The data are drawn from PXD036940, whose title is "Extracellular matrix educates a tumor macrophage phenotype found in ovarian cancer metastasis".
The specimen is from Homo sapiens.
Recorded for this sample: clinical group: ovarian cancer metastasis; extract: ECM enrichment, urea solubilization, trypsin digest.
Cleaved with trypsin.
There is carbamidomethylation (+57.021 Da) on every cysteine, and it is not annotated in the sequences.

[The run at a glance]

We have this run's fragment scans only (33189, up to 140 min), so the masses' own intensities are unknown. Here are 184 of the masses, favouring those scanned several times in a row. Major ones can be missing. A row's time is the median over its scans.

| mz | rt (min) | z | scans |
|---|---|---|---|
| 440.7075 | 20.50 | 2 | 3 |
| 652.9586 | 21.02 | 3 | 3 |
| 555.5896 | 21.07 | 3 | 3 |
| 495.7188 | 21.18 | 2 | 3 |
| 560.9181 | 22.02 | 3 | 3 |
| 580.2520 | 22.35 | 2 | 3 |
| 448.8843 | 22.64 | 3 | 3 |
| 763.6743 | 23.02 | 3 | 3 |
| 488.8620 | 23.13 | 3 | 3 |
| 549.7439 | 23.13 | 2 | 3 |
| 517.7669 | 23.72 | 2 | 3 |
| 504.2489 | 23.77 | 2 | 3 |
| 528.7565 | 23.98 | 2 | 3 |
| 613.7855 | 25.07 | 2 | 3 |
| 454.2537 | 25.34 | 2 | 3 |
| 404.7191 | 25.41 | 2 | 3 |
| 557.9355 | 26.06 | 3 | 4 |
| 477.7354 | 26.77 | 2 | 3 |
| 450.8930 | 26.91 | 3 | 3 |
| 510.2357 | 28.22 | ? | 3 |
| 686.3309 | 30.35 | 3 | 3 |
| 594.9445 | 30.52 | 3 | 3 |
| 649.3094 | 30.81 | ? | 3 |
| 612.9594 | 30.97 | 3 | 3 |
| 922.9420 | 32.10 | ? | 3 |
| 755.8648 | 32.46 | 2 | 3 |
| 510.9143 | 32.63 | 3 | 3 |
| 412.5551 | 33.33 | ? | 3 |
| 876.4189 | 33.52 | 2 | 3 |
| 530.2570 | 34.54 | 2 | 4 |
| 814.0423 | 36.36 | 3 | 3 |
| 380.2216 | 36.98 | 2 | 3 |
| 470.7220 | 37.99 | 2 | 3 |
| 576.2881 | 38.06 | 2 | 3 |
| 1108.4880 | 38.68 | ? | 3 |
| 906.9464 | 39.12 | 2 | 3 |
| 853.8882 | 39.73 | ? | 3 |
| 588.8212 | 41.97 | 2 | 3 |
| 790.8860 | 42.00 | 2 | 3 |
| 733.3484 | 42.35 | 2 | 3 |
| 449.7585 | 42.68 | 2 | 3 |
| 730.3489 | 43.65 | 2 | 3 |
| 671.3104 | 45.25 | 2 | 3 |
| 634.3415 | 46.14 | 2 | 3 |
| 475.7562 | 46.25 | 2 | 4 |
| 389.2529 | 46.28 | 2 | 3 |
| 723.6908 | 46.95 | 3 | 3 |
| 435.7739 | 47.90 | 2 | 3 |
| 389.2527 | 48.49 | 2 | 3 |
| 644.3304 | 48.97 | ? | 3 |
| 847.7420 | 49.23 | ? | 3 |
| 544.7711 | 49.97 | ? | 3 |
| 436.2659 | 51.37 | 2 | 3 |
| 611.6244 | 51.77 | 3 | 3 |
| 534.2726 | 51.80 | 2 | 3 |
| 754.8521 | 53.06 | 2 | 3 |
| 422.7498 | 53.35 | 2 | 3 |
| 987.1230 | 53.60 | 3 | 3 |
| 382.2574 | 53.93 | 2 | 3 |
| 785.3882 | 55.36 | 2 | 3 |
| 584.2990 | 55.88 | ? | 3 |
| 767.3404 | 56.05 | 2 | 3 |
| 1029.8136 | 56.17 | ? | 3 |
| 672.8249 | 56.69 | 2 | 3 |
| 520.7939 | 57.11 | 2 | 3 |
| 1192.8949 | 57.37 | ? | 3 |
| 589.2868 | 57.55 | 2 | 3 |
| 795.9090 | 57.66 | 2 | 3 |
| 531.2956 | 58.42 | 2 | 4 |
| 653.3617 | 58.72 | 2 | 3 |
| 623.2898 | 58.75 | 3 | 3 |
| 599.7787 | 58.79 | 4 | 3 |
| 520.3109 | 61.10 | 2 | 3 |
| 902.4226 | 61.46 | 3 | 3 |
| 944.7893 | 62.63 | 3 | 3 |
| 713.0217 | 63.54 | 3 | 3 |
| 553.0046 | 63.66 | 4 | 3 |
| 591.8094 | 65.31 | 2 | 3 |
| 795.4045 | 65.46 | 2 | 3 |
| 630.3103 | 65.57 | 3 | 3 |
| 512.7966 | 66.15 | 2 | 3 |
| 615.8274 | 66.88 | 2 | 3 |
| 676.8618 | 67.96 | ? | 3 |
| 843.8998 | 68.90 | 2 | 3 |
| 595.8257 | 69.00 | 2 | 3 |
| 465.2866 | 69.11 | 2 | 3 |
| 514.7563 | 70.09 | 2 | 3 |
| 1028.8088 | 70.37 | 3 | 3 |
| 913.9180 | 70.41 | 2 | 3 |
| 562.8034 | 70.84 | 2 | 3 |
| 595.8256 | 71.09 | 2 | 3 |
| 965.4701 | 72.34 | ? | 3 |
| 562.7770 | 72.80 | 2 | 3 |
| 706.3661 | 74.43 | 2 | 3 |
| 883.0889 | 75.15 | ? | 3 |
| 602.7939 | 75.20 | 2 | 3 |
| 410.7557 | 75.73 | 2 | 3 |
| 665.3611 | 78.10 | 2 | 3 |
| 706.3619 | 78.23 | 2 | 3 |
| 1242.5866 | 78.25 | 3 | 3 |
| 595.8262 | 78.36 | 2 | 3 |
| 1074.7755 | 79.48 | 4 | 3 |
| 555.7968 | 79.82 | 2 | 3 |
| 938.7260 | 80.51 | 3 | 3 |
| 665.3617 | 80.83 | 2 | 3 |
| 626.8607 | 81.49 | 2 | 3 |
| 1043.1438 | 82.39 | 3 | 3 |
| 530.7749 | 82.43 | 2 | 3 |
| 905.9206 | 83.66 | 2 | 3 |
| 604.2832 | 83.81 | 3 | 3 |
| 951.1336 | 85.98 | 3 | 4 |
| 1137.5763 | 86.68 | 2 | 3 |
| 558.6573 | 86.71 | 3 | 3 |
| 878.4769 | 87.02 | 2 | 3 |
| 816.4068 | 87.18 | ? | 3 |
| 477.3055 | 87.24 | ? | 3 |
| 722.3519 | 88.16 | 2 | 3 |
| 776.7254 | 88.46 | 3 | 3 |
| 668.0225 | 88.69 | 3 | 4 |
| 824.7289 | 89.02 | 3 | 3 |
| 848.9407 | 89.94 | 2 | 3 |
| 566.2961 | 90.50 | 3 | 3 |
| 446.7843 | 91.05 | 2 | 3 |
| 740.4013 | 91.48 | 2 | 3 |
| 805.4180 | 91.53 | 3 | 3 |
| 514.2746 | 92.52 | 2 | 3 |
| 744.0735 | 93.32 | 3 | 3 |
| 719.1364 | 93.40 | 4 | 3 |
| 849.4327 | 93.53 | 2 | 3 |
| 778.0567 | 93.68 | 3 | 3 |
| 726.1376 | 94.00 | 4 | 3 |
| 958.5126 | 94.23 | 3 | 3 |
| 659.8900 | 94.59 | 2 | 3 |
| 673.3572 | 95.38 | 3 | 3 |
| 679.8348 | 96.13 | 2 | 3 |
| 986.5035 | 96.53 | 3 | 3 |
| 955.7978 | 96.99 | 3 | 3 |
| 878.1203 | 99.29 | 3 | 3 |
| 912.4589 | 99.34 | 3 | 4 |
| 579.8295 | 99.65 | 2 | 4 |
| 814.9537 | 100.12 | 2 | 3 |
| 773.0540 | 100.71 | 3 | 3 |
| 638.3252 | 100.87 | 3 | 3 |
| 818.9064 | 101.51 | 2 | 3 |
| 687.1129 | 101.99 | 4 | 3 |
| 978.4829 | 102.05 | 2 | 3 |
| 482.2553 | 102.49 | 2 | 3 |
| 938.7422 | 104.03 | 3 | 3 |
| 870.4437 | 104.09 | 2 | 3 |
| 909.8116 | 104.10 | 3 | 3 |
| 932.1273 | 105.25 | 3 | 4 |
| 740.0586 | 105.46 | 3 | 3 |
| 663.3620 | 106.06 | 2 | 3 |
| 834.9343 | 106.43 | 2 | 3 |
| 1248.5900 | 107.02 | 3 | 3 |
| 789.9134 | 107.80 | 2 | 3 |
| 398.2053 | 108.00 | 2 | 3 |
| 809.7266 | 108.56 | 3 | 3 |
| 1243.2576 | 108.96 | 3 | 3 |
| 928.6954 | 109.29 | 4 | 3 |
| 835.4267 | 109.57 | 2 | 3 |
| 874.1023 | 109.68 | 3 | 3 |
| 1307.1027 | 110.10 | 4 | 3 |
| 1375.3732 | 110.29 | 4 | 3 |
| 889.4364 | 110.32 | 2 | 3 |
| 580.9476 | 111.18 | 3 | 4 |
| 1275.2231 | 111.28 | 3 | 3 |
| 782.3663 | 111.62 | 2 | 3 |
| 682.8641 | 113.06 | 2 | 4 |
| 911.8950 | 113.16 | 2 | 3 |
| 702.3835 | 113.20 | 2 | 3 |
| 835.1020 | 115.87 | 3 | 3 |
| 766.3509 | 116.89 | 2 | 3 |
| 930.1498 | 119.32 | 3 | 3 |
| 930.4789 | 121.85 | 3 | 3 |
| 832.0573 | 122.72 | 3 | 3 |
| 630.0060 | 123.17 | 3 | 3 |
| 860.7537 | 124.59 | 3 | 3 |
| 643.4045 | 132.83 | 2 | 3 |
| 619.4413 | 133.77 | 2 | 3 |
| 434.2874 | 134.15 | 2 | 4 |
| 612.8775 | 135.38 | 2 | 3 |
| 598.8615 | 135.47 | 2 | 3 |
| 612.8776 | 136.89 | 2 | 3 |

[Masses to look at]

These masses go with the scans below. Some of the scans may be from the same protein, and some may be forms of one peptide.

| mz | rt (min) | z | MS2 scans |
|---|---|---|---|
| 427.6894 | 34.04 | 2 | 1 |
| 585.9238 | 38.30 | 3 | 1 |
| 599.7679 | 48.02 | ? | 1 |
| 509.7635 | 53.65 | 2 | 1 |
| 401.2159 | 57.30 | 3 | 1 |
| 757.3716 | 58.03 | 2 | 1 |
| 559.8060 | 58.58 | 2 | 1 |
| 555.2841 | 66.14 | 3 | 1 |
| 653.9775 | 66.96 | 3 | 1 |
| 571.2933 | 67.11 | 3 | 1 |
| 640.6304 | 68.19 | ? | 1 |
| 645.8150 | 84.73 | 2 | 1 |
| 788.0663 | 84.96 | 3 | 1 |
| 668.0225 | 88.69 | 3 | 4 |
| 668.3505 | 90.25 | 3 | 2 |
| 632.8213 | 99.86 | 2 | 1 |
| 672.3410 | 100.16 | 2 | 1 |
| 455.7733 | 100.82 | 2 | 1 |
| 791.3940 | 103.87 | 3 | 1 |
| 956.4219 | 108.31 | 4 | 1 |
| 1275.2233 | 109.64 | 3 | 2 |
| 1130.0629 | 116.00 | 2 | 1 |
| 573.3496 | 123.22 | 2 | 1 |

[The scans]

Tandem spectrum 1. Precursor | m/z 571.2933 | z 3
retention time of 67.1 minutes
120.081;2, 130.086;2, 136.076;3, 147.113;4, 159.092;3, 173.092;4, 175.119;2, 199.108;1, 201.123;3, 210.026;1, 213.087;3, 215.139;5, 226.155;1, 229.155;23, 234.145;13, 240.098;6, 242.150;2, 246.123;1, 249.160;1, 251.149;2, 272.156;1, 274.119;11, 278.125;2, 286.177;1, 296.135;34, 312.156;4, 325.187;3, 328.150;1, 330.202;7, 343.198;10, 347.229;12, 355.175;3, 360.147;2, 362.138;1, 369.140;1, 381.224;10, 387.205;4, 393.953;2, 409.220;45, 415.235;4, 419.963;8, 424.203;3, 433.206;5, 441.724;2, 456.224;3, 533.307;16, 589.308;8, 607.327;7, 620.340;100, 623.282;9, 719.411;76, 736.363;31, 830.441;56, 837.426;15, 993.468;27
Annotated peaks: {"y1+ +K": 147.113, "y2+ +S": 234.145, "y3+ +L": 347.229, "y4+ +W": 533.307, "y5+ +S": 620.340, "y6+ +V": 719.411, "b3+ +TGH": 296.135, "b4+ +I": 409.220, "b7+ +PTE": 736.363, "b8++ +E": 433.206, "b9+ +Q": 993.468, "y1-NH3+": 130.086, "y3-NH3+": 330.202, "y7-NH3+": 830.441, "y7-H2O++": 415.235, "b3-H2O+": 278.125, "b6-H2O+": 589.308, "b8-H2O++": 424.203, "a4+": 381.224, "int. PT": 199.108, "int. LS": 201.123, "int. SW-CO": 246.123, "int. HI": 251.149, "int. SW": 274.119, "int. PTE": 328.150, "int. SWL": 387.205, "immonium W": 159.092}
Proposed peptide: TGHIPTEEQVSWLSK
Estimated confidence: 0.99
From: Citrate synthase, mitochondrial (CS, O75390)

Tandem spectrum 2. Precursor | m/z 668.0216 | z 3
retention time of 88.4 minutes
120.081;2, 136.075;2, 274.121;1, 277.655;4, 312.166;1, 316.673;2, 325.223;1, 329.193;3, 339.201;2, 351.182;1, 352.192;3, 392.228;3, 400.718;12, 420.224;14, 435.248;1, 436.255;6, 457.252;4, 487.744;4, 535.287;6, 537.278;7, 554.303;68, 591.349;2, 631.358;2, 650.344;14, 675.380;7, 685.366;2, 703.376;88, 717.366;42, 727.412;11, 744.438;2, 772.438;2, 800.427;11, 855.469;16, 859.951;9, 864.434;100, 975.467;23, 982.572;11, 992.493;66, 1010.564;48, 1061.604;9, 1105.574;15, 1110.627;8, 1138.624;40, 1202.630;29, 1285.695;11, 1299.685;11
Annotated peaks: {"y3+ +GPR": 329.193, "y4+ +Q": 457.252, "y5+ +P": 554.303, "y5++": 277.655, "y6+ +Y": 717.366, "y7+ +F": 864.434, "y8+ +Q": 992.493, "y9+ +L": 1105.574, "y10+ +P": 1202.630, "y11+ +P": 1299.685, "y11++": 650.344, "y16++": 859.951, "b6+": 535.287, "b8+ +PA": 703.376, "b9+ +P": 800.427, "b11+ +PL": 1010.564, "b12+ +Q": 1138.624, "b13+ +F": 1285.695, "y3-NH3+": 312.166, "y5-NH3+": 537.278, "y8-NH3+": 975.467, "b8-H2O+": 685.366, "a8+": 675.380, "a9+": 772.438, "a11+": 982.572, "a12+": 1110.627, "int. PLQ": 339.201, "int. PPGPA": 420.224, "int. PPLQ": 436.255, "immonium F": 120.081, "immonium Y": 136.075}
Proposed peptide: SPVPPGPAPPLQFYPQGPR
Estimated confidence: 0.98
From: Amine oxidase [copper-containing] 3 (AOC3, Q16853)

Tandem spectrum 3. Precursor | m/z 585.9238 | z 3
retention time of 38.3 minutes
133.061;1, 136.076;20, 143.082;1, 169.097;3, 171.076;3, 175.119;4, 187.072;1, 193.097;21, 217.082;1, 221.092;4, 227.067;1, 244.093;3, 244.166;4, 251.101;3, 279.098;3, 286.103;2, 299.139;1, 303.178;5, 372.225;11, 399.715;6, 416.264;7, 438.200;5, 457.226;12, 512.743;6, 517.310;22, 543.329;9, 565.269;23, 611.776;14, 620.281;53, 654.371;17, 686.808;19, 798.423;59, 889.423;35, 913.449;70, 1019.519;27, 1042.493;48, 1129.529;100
Annotated peaks: {"y1+ +R": 175.119, "y2+ +Q": 303.178, "y3+ +L": 416.264, "y4+ +T": 517.310, "y5+ +H": 654.371, "y7+ +GS": 798.423, "y7++": 399.715, "y8+ +D": 913.449, "y8++": 457.226, "y9+ +E": 1042.493, "y10+ +S": 1129.529, "y10++": 565.269, "y12++ +N[+0.9840]Q": 686.808, "b2+ +GY": 221.092, "y9-H2O++": 512.743, "a2+": 193.097, "int. SE": 217.082, "int. N[+0.9840]Q": 244.093, "int. YN[+0.9840]-CO": 251.101, "int. YN[+0.9840]": 279.098, "immonium Y": 136.076}
Proposed peptide: GYYN[+0.9840]QSEDGSHTLQR
Estimated confidence: 0.65
Alternative assignments: GYYNQ[+0.9840]SEDGSHTLQR - 0.25
From: HLA class I histocompatibility antigen, C alpha chain (HLA-C, P10321)

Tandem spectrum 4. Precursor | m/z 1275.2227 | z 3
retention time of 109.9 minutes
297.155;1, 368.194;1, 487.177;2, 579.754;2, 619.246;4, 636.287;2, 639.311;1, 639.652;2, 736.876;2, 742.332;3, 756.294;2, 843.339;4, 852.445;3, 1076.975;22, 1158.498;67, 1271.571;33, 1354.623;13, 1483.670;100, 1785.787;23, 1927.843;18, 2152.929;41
Annotated peaks: {"y6+": 619.246, "y7+ +H": 756.294, "y8+ +S": 843.339, "y11+ +PAF": 1158.498, "y11++": 579.754, "y12+ +L": 1271.571, "y12++": 636.287, "y14+ +PD": 1483.670, "y14++": 742.332, "y17+ +ACA": 1785.787, "y19+ +AA": 1927.843, "y21+ +PQ": 2152.929, "y21++": 1076.975, "b5+": 487.177, "int. PQA": 297.155, "int. PQAA": 368.194}
Proposed peptide: GDQDAGACEVNPLACLPQAAACAPDLPAFSHGGFSHN[+0.9840]
Estimated confidence: 0.85
From: Amine oxidase [copper-containing] 3 (AOC3, Q16853)

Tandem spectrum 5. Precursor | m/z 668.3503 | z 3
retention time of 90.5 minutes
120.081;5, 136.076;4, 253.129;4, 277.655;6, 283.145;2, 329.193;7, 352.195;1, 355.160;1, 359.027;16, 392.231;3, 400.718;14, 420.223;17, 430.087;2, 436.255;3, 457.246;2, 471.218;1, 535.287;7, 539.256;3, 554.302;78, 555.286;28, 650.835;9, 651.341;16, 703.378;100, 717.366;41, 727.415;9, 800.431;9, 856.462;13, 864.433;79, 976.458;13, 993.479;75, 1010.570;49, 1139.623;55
Against scan 2, this peptide measures about 0.99 Da heavier. Shared peaks include that scan's b9+, b11+, y3+, y4+, y5+, y5++, y6+ and y7+. Shifted by that mass, divided by the ion's charge: that scan's b12+ to 1139.623, y8+ to 993.479, y11++ to 650.835.
Annotated peaks: {"y3+ +GPR": 329.193, "y4+ +Q": 457.246, "y5+ +P": 554.302, "y5++": 277.655, "y6+ +Y": 717.366, "y7+ +F": 864.433, "y8+ +Q[+0.9840]": 993.479, "y11++ +PPL": 650.835, "b6+": 535.287, "b8+ +PA": 703.378, "b9+ +P": 800.431, "b11+ +PL": 1010.570, "b12+ +Q[+0.9840]": 1139.623, "y8-NH3+": 976.458, "int. PPGPA": 420.223, "immonium F": 120.081, "immonium Y": 136.076}
Proposed peptide: SPVPPGPAPPLQ[+0.9840]FYPQGPR
Estimated confidence: 0.99
From: Amine oxidase [copper-containing] 3 (AOC3, Q16853)

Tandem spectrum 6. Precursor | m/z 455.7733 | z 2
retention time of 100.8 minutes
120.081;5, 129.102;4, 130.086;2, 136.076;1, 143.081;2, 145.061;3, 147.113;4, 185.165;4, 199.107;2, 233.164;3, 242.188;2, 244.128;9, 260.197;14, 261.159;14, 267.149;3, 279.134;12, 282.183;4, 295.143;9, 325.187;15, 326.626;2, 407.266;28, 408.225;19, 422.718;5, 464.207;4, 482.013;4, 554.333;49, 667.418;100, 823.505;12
Annotated peaks: {"y1+ +K": 147.113, "y2+ +L": 260.197, "y3+ +F": 407.266, "y4+ +F": 554.333, "y5+ +L": 667.418, "y7+ +GV": 823.505, "b2+ +SG": 145.061, "b3+ +V": 244.128, "y1-H2O+": 129.102, "y1-NH3+": 130.086, "y2-H2O+": 242.188, "int. LF-CO": 233.164, "int. LF": 261.159, "int. FF-CO": 267.149, "int. FF": 295.143, "int. LFF": 408.225, "immonium F": 120.081}
Proposed peptide: SGVLFFLK
Estimated confidence: 0.99
From: Laminin subunit alpha-5 (LAMA5, O15230)

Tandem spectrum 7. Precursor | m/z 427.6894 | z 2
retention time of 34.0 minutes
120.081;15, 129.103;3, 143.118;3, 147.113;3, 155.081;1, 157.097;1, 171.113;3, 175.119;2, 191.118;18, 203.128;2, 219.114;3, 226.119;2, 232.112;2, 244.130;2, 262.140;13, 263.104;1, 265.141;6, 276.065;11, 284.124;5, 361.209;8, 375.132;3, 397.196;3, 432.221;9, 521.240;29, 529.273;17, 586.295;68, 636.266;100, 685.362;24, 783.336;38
Annotated peaks: {"y1+ +K": 147.113, "y2+ +D": 262.140, "y3+ +V": 361.209, "y4+ +C": 521.240, "y5+ +D": 636.266, "y6+ +F": 783.336, "b2+ +AF": 219.114, "y1-H2O+": 129.103, "y2-H2O+": 244.130, "a2+": 191.118, "int. FD": 263.104, "int. DC": 276.065, "int. DCV": 375.132, "immonium F": 120.081}
Proposed peptide: AFDCVDK
Estimated confidence: 0.99
From: Nidogen-1 (NID1, P14543)

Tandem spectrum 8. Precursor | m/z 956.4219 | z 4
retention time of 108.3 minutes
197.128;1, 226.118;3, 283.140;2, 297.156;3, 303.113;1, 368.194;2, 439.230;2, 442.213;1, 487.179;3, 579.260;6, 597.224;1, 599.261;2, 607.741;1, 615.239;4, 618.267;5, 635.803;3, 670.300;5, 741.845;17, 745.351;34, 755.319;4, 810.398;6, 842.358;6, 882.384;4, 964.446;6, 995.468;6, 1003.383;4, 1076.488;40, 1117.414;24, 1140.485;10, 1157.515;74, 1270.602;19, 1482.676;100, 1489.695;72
Compared with scan 4, this peptide measures about 0.99 Da lighter. The peaks in common include that scan's b5+. Shifted by that mass, divided by the ion's charge: that scan's y6+ to 618.267, y7+ to 755.319, y8+ to 842.358, y11+ to 1157.515, y11++ to 579.260.
Annotated peaks: {"y6+": 618.267, "y7+ +H": 755.319, "y8+ +S": 842.358, "y11+ +PAF": 1157.515, "y11++": 579.260, "y12+ +L": 1270.602, "y12++": 635.803, "y14+ +PD": 1482.676, "y14++": 741.845, "y21++": 1076.488, "b5+": 487.179, "b7+ +GA": 615.239, "b10+ +CEV": 1003.383, "b11+ +N": 1117.414, "y11-NH3+": 1140.485, "b7-H2O+": 597.224, "int. PQ": 226.118, "int. PQA": 297.156, "int. AAC": 303.113, "int. PQAA": 368.194, "int. PQAAA": 439.230, "int. PLAC": 442.213, "int. PQAAAC": 599.261}
Proposed peptide: GDQDAGACEVNPLACLPQAAACAPDLPAFSHGGFSHN
Estimated confidence: 0.90
From: Amine oxidase [copper-containing] 3 (AOC3, Q16853)

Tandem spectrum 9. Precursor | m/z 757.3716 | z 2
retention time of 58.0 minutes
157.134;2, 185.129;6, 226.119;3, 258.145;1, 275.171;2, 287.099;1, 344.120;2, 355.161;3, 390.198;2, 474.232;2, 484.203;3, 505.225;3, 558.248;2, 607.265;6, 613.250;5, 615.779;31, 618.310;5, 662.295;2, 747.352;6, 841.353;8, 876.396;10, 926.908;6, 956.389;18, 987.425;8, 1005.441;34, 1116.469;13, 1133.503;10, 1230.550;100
Annotated peaks: {"y2+ +QK": 275.171, "y3+ +D": 390.198, "y4+ +D": 505.225, "y5+ +L": 618.310, "y6+ +E": 747.352, "y7+ +E": 876.396, "y8+ +E": 1005.441, "y9+ +Q": 1133.503, "y10+ +P": 1230.550, "y10++": 615.779, "b2+ +AL": 185.129, "y2-NH3+": 258.145, "y8-H2O+": 987.425, "y9-NH3+": 1116.469, "y9-H2O++": 558.248, "y10-NH3++": 607.265, "a2+": 157.134, "int. PQ": 226.119, "int. PQE": 355.161, "int. PQEE": 484.203, "int. PQEEE": 613.250}
Proposed peptide: ALVPQEEELDDQK
Estimated confidence: 0.99
From: X-ray repair cross-complementing protein 6 (XRCC6, P12956)

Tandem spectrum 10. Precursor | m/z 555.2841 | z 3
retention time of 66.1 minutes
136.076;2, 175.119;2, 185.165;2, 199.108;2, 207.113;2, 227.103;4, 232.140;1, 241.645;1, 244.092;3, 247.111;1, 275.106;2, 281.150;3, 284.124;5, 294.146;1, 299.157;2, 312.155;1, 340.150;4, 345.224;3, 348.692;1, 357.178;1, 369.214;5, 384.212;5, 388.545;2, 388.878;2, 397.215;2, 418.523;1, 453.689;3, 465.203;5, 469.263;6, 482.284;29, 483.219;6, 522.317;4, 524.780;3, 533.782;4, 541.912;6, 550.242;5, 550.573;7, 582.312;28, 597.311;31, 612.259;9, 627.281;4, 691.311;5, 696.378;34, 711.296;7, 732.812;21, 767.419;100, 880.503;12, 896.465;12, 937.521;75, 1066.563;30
Annotated peaks: {"y1+ +R": 175.119, "y2+ +G": 232.140, "y3+ +L": 345.224, "y4+ +H": 482.284, "y4++": 241.645, "y5+ +D": 597.311, "y5++": 299.157, "y6+ +V": 696.378, "y6++": 348.692, "y7+ +A": 767.419, "y7++": 384.212, "y8+ +I": 880.503, "y9+ +G": 937.521, "y9++": 469.263, "y10+ +E": 1066.563, "y10++": 533.782, "y11++ +P": 582.312, "b2+ +QD": 244.092, "b3+ +L": 357.178, "y10-H2O++": 524.780, "b3-NH3+": 340.150, "b5-H2O+": 483.219, "int. PE-CO": 199.108, "int. PE": 227.103, "int. PEG": 284.124}
Proposed peptide: QDLGSPEGIAVDHLGR
Estimated confidence: 0.99
From: Nidogen-1 (NID1, P14543)

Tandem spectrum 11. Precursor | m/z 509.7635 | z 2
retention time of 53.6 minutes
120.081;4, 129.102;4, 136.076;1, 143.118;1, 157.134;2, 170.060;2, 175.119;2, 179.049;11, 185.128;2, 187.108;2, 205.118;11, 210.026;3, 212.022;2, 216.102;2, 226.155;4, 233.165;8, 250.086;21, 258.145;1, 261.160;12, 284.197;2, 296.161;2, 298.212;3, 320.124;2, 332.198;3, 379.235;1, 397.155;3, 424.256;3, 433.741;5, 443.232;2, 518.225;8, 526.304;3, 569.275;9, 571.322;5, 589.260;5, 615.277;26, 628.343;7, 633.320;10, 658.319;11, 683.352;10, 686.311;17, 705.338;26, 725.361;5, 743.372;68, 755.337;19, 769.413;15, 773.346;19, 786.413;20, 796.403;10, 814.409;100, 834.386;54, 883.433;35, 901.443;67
Annotated peaks: {"y2+ +SV": 205.118, "b2+ +KP": 226.155, "b4+ +PT": 424.256, "b5+ +F": 571.322, "b6+ +G": 628.343, "b7+ +D": 743.372, "b8+ +A": 814.409, "b9+ +S": 901.443, "y2-H2O+": 187.108, "y3-H2O+": 258.145, "b7-H2O+": 725.361, "b8-H2O+": 796.403, "b9-H2O+": 883.433, "a8+": 786.413, "int. PPT": 296.161, "int. FGD": 320.124, "int. PPTF": 443.232, "int. PTFGD": 518.225, "int. PTFGDA": 589.260, "int. PPTFGD": 615.277, "immonium F": 120.081}
Proposed peptide: KPPTFGDASV
Estimated confidence: 0.99
From: ATP synthase F(1) complex subunit gamma, mitochondrial (ATP5F1C, P36542)

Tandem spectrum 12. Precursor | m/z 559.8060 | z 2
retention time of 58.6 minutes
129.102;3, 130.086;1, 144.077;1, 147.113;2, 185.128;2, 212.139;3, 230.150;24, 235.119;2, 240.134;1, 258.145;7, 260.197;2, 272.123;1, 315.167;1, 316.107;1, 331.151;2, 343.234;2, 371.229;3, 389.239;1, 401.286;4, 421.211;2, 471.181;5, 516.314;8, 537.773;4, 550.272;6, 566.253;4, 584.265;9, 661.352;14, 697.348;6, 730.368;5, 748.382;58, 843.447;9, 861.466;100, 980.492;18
Annotated peaks: {"y1+ +K": 147.113, "y3+ +IE": 389.239, "y8+": 861.466, "b2+ +[+43.0058]-IT": 258.145, "b3+ +G": 315.167, "b7+": 730.368, "y1-NH3+": 130.086, "y3-H2O+": 371.229, "b2-H2O+": 240.134, "a1+": 129.102, "a2+": 230.150}
Proposed peptide: [+43.0058]-ITGTKEGIEK
Estimated confidence: 0.75
From: Vigilin (HDLBP, Q00341), if the peptide is right

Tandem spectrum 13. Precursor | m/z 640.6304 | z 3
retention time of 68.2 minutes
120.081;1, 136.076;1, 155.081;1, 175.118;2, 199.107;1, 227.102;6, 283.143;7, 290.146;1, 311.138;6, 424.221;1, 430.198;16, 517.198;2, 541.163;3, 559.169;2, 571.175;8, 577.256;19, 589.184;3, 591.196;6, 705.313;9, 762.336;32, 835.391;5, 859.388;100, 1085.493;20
Annotated peaks: {"y1+ +R": 175.118, "y2+ +D": 290.146, "y5+ +GTE": 577.256, "y6+ +Q": 705.313, "y7+ +G": 762.336, "y8+ +P": 859.388, "y8++": 430.198, "y10+ +PE": 1085.493, "b2+ +FY": 311.138, "b3+ +L": 424.221, "b7+": 835.391, "a2+": 283.143, "int. GP": 155.081, "int. PE-CO": 199.107, "int. PE": 227.102, "immonium F": 120.081, "immonium Y": 136.076}
Proposed peptide: FYLQGPEPEPGQGTEDR
Estimated confidence: 0.99
From: Laminin subunit alpha-5 (LAMA5, O15230)

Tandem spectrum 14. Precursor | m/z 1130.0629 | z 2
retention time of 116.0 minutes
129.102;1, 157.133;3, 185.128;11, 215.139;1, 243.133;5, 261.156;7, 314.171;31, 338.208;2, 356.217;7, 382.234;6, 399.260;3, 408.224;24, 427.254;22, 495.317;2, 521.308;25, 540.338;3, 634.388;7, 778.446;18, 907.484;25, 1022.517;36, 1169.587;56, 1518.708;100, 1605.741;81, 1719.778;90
Annotated peaks: {"y2+ +NK": 261.156, "y3+ +F": 408.224, "y4+ +I": 521.308, "y5+ +I": 634.388, "y7+ +GS": 778.446, "y8+ +E": 907.484, "y9+ +D": 1022.517, "y10+ +F": 1169.587, "y13+ +GYE": 1518.708, "y14+ +S": 1605.741, "y15+ +N": 1719.778, "b2+ +AL": 185.128, "b3+ +E": 314.171, "b4+ +L": 427.254, "b5+ +L": 540.338, "y1-H2O+": 129.102, "a2+": 157.133, "a4+": 399.260, "int. LE-CO": 215.139, "int. LE": 243.133, "int. LEL-H2O": 338.208, "int. LEL": 356.217}
Proposed peptide: ALELLNSGYEFDEGSIIFNK
Estimated confidence: 0.99
From: ATP synthase F(1) complex subunit gamma, mitochondrial (ATP5F1C, P36542)

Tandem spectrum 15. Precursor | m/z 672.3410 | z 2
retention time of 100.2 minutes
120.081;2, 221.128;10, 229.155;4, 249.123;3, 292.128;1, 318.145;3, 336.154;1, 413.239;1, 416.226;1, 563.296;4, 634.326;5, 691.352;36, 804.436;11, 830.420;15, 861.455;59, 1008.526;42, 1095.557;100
Annotated peaks: {"y4+": 416.226, "y5+ +F": 563.296, "y6+ +A": 634.326, "y7+ +G": 691.352, "y8+ +L": 804.436, "y9+ +G": 861.455, "y10+ +F": 1008.526, "y11+ +S": 1095.557, "b2+ +TF": 249.123, "b3+ +S": 336.154, "b3-H2O+": 318.145, "a2+": 221.128, "int. SFG": 292.128, "immonium F": 120.081}
Proposed peptide: TFSFGLGAFSGPR
Estimated confidence: 0.99
From: Amine oxidase [copper-containing] 3 (AOC3, Q16853)

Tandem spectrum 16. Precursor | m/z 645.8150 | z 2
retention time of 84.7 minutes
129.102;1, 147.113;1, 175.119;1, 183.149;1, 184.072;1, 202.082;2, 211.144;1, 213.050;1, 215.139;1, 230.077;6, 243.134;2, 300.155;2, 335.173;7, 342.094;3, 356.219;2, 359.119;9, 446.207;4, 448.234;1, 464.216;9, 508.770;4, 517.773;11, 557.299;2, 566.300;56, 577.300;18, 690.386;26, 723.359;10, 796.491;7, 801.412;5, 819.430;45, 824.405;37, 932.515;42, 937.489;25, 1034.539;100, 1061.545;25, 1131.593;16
Annotated peaks: {"y1+ +K": 147.113, "y3+ +GM": 335.173, "y4+ +E": 464.216, "y5+ +I": 577.300, "y6+ +I": 690.386, "y7+ +E": 819.430, "y8+ +L": 932.515, "y9+ +E": 1061.545, "b2+ +ND": 230.077, "b3+ +E": 359.119, "y1-H2O+": 129.102, "y4-H2O+": 446.207, "y7-H2O+": 801.412, "b2-NH3+": 213.050, "b3-NH3+": 342.094, "a2+": 202.082, "int. EL-CO": 215.139, "int. EL": 243.134, "int. IEG": 300.155, "int. LEI": 356.219}
Proposed peptide: NDELEIIEGMK
Estimated confidence: 0.99
From: 60 kDa heat shock protein, mitochondrial (HSPD1, P10809)

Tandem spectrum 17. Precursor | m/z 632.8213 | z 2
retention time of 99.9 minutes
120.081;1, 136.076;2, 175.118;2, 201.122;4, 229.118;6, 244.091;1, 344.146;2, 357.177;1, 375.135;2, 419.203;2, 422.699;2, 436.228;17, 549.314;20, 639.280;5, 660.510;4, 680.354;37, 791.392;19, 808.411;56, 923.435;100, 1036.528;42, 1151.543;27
Annotated peaks: {"y1+ +R": 175.118, "y3+ +FN": 436.228, "y4+ +I": 549.314, "y5+ +M": 680.354, "y6+ +Q": 808.411, "y7+ +D": 923.435, "y8+ +I": 1036.528, "y9+ +D": 1151.543, "b2+ +LD": 229.118, "y3-NH3+": 419.203, "y6-NH3+": 791.392, "a2+": 201.122, "int. DQ": 244.091, "int. DID": 344.146, "int. IDQ": 357.177, "int. DQM": 375.135, "immonium F": 120.081}
Proposed peptide: LDIDQMIFNR
Estimated confidence: 0.99
From: Amine oxidase [copper-containing] 3 (AOC3, Q16853)

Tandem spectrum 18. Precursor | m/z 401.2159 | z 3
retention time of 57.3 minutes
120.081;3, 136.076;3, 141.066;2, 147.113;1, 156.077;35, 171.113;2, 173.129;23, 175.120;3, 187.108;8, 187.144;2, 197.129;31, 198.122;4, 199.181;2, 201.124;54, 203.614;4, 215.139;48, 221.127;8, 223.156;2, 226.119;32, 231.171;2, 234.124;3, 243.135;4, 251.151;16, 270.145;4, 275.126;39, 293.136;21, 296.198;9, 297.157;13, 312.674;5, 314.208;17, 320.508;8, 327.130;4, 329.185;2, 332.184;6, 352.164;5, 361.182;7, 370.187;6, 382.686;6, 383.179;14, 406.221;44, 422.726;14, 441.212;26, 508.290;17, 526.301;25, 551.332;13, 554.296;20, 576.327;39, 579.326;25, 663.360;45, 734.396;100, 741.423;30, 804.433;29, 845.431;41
Annotated peaks: {"y1+ +H": 156.077, "y2+ +H": 293.136, "y3+ +L": 406.221, "y3++": 203.614, "y5+ +GL": 576.327, "y6+ +S": 663.360, "y6++": 332.184, "y7+ +A": 734.396, "y9+++ +PQ": 320.508, "b2+ +EL": 243.135, "y2-H2O+": 275.126, "y8-NH3+": 845.431, "y8-H2O++": 422.726, "a2+": 215.139, "int. GL": 171.113, "int. LH-CO": 223.156, "int. PQ": 226.119, "int. LH": 251.151, "int. PQA": 297.157, "int. ASGL": 329.185, "int. PQASG": 441.212, "int. PQASGL": 554.296}
Proposed peptide: ELPQASGLLHH
Estimated confidence: 0.99
From: Amine oxidase [copper-containing] 3 (AOC3, Q16853)

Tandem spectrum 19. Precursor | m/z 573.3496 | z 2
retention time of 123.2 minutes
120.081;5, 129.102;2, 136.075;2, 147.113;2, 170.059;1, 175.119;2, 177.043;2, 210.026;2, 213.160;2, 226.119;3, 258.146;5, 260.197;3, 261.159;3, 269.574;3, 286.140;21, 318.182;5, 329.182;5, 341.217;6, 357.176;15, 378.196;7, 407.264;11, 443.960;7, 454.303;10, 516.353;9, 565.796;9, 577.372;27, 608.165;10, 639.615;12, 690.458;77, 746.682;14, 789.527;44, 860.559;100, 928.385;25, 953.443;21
Annotated peaks: {"y1+ +K": 147.113, "y2+ +L": 260.197, "y3+ +F": 407.264, "y5+ +GI": 577.372, "y6+ +I": 690.458, "y7+ +V": 789.527, "y8+ +A": 860.559, "b3+ +DGI": 286.140, "b4+ +A": 357.176, "y1-H2O+": 129.102, "a3+": 258.146, "a4+": 329.182, "int. VI": 213.160, "int. IF": 261.159, "int. GIF": 318.182, "int. GIAV": 341.217, "immonium F": 120.081}
Proposed peptide: DGIAVIGIFLK
Estimated confidence: 0.98
From: Carbonic anhydrase 3 (CA3, P07451) (or a close relative)

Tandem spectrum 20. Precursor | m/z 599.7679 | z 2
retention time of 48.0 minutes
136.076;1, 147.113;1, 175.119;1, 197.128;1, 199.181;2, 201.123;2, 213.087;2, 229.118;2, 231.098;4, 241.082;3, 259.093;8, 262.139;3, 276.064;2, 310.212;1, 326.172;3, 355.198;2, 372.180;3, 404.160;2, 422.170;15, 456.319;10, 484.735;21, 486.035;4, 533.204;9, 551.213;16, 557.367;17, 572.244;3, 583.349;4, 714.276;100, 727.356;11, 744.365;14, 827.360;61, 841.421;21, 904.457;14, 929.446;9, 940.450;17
Annotated peaks: {"y1+ +K": 147.113, "y2+ +D": 262.139, "y3+ +C": 422.170, "y4+ +E": 551.213, "y5+ +Y": 714.276, "y6+ +I": 827.360, "y7+ +I": 940.450, "b2+ +EE": 259.093, "b3+ +I": 372.180, "y3-H2O+": 404.160, "y4-H2O+": 533.204, "b2-H2O+": 241.082, "a2+": 231.098, "int. CD": 276.064, "immonium Y": 136.076}
Proposed peptide: EEIIYECDK
Estimated confidence: 0.99
From: C4b-binding protein alpha chain (C4BPA, P04003)

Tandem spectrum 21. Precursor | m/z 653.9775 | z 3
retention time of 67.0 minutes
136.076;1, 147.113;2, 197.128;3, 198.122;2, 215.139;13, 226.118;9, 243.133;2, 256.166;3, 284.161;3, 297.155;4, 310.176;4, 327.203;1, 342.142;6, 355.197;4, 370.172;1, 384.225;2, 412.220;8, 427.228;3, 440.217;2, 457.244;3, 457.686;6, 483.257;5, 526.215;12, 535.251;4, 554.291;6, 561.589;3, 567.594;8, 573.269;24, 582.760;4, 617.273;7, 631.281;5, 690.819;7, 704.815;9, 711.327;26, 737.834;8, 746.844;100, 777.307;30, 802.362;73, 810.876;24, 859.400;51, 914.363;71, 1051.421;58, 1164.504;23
Against scan 18, the neutral mass is about 758.28 Da heavier. Shared peaks include that scan's b2+. Moved by the same mass, divided by the ion's charge: scan 18's y1+ to 914.363 (y6+ here), y2+ to 1051.421 (y7+ here), y3+ to 1164.504 (y8+ here), y3++ to 582.760 (y8++ here), y6++ to 711.327 (y11++ here).
Annotated peaks: {"y1+ +K": 147.113, "y2+ +Y": 310.176, "y3+ +F": 457.244, "y4+ +C": 617.273, "y5+ +C": 777.307, "y6+ +H": 914.363, "y6++": 457.686, "y7+ +H": 1051.421, "y7++": 526.215, "y8+ +L": 1164.504, "y8++": 582.760, "y11++ +SGL": 711.327, "y12++ +A": 746.844, "y13++ +Q": 810.876, "y14++ +P": 859.400, "y14+++": 573.269, "b2+ +EL": 243.133, "y3-NH3+": 440.217, "y12-H2O++": 737.834, "y13-NH3++": 802.362, "a2+": 215.139, "int. PQ-CO": 198.122, "int. PQ": 226.118, "int. PQA": 297.155, "int. PQASGL": 554.291, "immonium Y": 136.076}
Proposed peptide: ELPQASGLLHHCCFYK
Estimated confidence: 0.99
From: Amine oxidase [copper-containing] 3 (AOC3, Q16853)

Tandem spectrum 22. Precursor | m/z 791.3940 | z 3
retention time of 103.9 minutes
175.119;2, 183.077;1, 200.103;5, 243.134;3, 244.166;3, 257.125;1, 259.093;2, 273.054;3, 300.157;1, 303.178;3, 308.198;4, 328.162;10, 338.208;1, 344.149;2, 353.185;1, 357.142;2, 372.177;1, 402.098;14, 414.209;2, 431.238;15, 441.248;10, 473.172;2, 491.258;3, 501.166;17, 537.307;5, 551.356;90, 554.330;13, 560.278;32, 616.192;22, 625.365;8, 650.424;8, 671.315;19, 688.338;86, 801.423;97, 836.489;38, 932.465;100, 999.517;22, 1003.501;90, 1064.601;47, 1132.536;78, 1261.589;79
Annotated peaks: {"y1+ +R": 175.119, "y2+ +Q": 303.178, "y3+ +Q": 431.238, "y4+ +E": 560.278, "y5+ +Q": 688.338, "y6+ +L": 801.423, "y7+ +M": 932.465, "y8+ +A": 1003.501, "y9+ +E": 1132.536, "y10+ +E": 1261.589, "b2+ +AQ": 200.103, "b3+ +Q": 328.162, "b4+ +L": 441.248, "b5+ +L": 554.330, "b6+ +A": 625.365, "y3-NH3+": 414.209, "y5-NH3+": 671.315, "b2-NH3+": 183.077, "b5-NH3+": 537.307, "int. LE": 243.134, "int. QQ": 257.125, "int. EE": 259.093, "int. LEE": 372.177}
Proposed peptide: AQQLLANSTALEEAMLQEQQR
Estimated confidence: 0.90
From: Laminin subunit alpha-5 (LAMA5, O15230)

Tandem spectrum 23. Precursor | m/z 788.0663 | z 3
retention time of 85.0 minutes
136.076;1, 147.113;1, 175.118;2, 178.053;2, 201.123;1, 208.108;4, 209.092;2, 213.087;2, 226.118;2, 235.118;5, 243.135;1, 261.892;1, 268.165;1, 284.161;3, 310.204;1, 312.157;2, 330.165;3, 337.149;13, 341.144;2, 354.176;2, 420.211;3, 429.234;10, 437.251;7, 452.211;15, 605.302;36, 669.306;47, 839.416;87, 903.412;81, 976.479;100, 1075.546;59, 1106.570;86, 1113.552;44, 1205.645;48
Annotated peaks: {"y1+ +R": 175.118, "y5+": 669.306, "y7+ +PH": 903.412, "y7++": 452.211, "y9+ +PL": 1113.552, "b2+ +QP": 226.118, "b3+ +Q": 354.176, "y5-CH4SO+": 605.302, "y7-CH4SO+": 839.416, "y7-CH4SO++": 420.211, "y10-CH4SO+": 1106.570, "y11-CH4SO+": 1205.645, "b2-H2O+": 208.108, "b2-NH3+": 209.092, "b3-NH3+": 337.149, "b9-H2O+": 976.479, "b10-H2O+": 1075.546, "int. PN[+0.9840]": 213.087, "int. PH": 235.118, "int. EL": 243.135, "int. GPL": 268.165, "int. PN[+0.9840]V": 312.157, "int. SEL": 330.165, "int. QPN[+0.9840]": 341.144, "int. VSEL": 429.234, "immonium Y": 136.076}
Proposed peptide: QPQPN[+0.9840]VSELVVGPLPHPSYM[+15.9949]R
Estimated confidence: 0.70
From: Amine oxidase [copper-containing] 3 (AOC3, Q16853) (or a close relative), if the peptide is right

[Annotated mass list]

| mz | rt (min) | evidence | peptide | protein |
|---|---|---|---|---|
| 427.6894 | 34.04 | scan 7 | AFDCVDK | NID1 |
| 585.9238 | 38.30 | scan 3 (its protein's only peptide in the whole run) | GYYN[+0.9840]QSEDGSHTLQR (uncertain) | HLA-C (rests on one peptide) |
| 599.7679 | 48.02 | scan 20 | EEIIYECDK | C4BPA |
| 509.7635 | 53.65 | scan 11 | KPPTFGDASV | ATP5F1C |
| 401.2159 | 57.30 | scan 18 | ELPQASGLLHH | AOC3 |
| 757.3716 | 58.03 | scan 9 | ALVPQEEELDDQK | XRCC6 |
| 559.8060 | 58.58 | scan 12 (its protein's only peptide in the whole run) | [+43.0058]-ITGTKEGIEK (uncertain) | HDLBP, if the peptide is right (rests on one peptide) |
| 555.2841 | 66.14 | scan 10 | QDLGSPEGIAVDHLGR | NID1 |
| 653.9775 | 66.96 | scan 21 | ELPQASGLLHHCCFYK | AOC3 |
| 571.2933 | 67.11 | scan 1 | TGHIPTEEQVSWLSK | CS |
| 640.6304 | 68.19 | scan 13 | FYLQGPEPEPGQGTEDR | LAMA5 |
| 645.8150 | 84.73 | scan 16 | NDELEIIEGMK | HSPD1 |
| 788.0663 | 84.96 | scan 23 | QPQPN[+0.9840]VSELVVGPLPHPSYM[+15.9949]R (uncertain) | AOC3 (or a close relative), if the peptide is right |
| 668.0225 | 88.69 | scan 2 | SPVPPGPAPPLQFYPQGPR | AOC3 |
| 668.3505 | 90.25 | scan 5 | SPVPPGPAPPLQ[+0.9840]FYPQGPR | AOC3 |
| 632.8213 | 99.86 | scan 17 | LDIDQMIFNR | AOC3 |
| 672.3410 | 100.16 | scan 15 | TFSFGLGAFSGPR | AOC3 |
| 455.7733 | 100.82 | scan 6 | SGVLFFLK | LAMA5 |
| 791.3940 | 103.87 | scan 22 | AQQLLANSTALEEAMLQEQQR | LAMA5 |
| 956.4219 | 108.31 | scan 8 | GDQDAGACEVNPLACLPQAAACAPDLPAFSHGGFSHN | AOC3 |
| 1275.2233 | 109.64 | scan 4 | GDQDAGACEVNPLACLPQAAACAPDLPAFSHGGFSHN[+0.9840] | AOC3 |
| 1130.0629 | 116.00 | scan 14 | ALELLNSGYEFDEGSIIFNK | ATP5F1C |
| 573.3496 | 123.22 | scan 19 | DGIAVIGIFLK | CA3 (or a close relative) |

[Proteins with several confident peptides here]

- Scans 2, 4, 5, 8, 15, 17, 18 and 21: 6 peptides of Amine oxidase [copper-containing] 3 (AOC3, Q16853). These scans cover residues 177-202, 304-322, 336-348 and 727-763 of its 763 residues. Scan 23 may belong here too.
- Scans 6, 13 and 22: 3 peptides of Laminin subunit alpha-5 (LAMA5, O15230). These scans cover residues 2562-2582, 2764-2780 and 2976-2983 of its 3695 residues.
- Scans 7 and 10: 2 peptides of Nidogen-1 (NID1, P14543). These scans cover residues 984-990 and 1018-1033 of its 1247 residues.
- Scans 11 and 14: 2 peptides of ATP synthase F(1) complex subunit gamma, mitochondrial (ATP5F1C, P36542). These scans cover residues 159-168 and 170-189 of its 298 residues.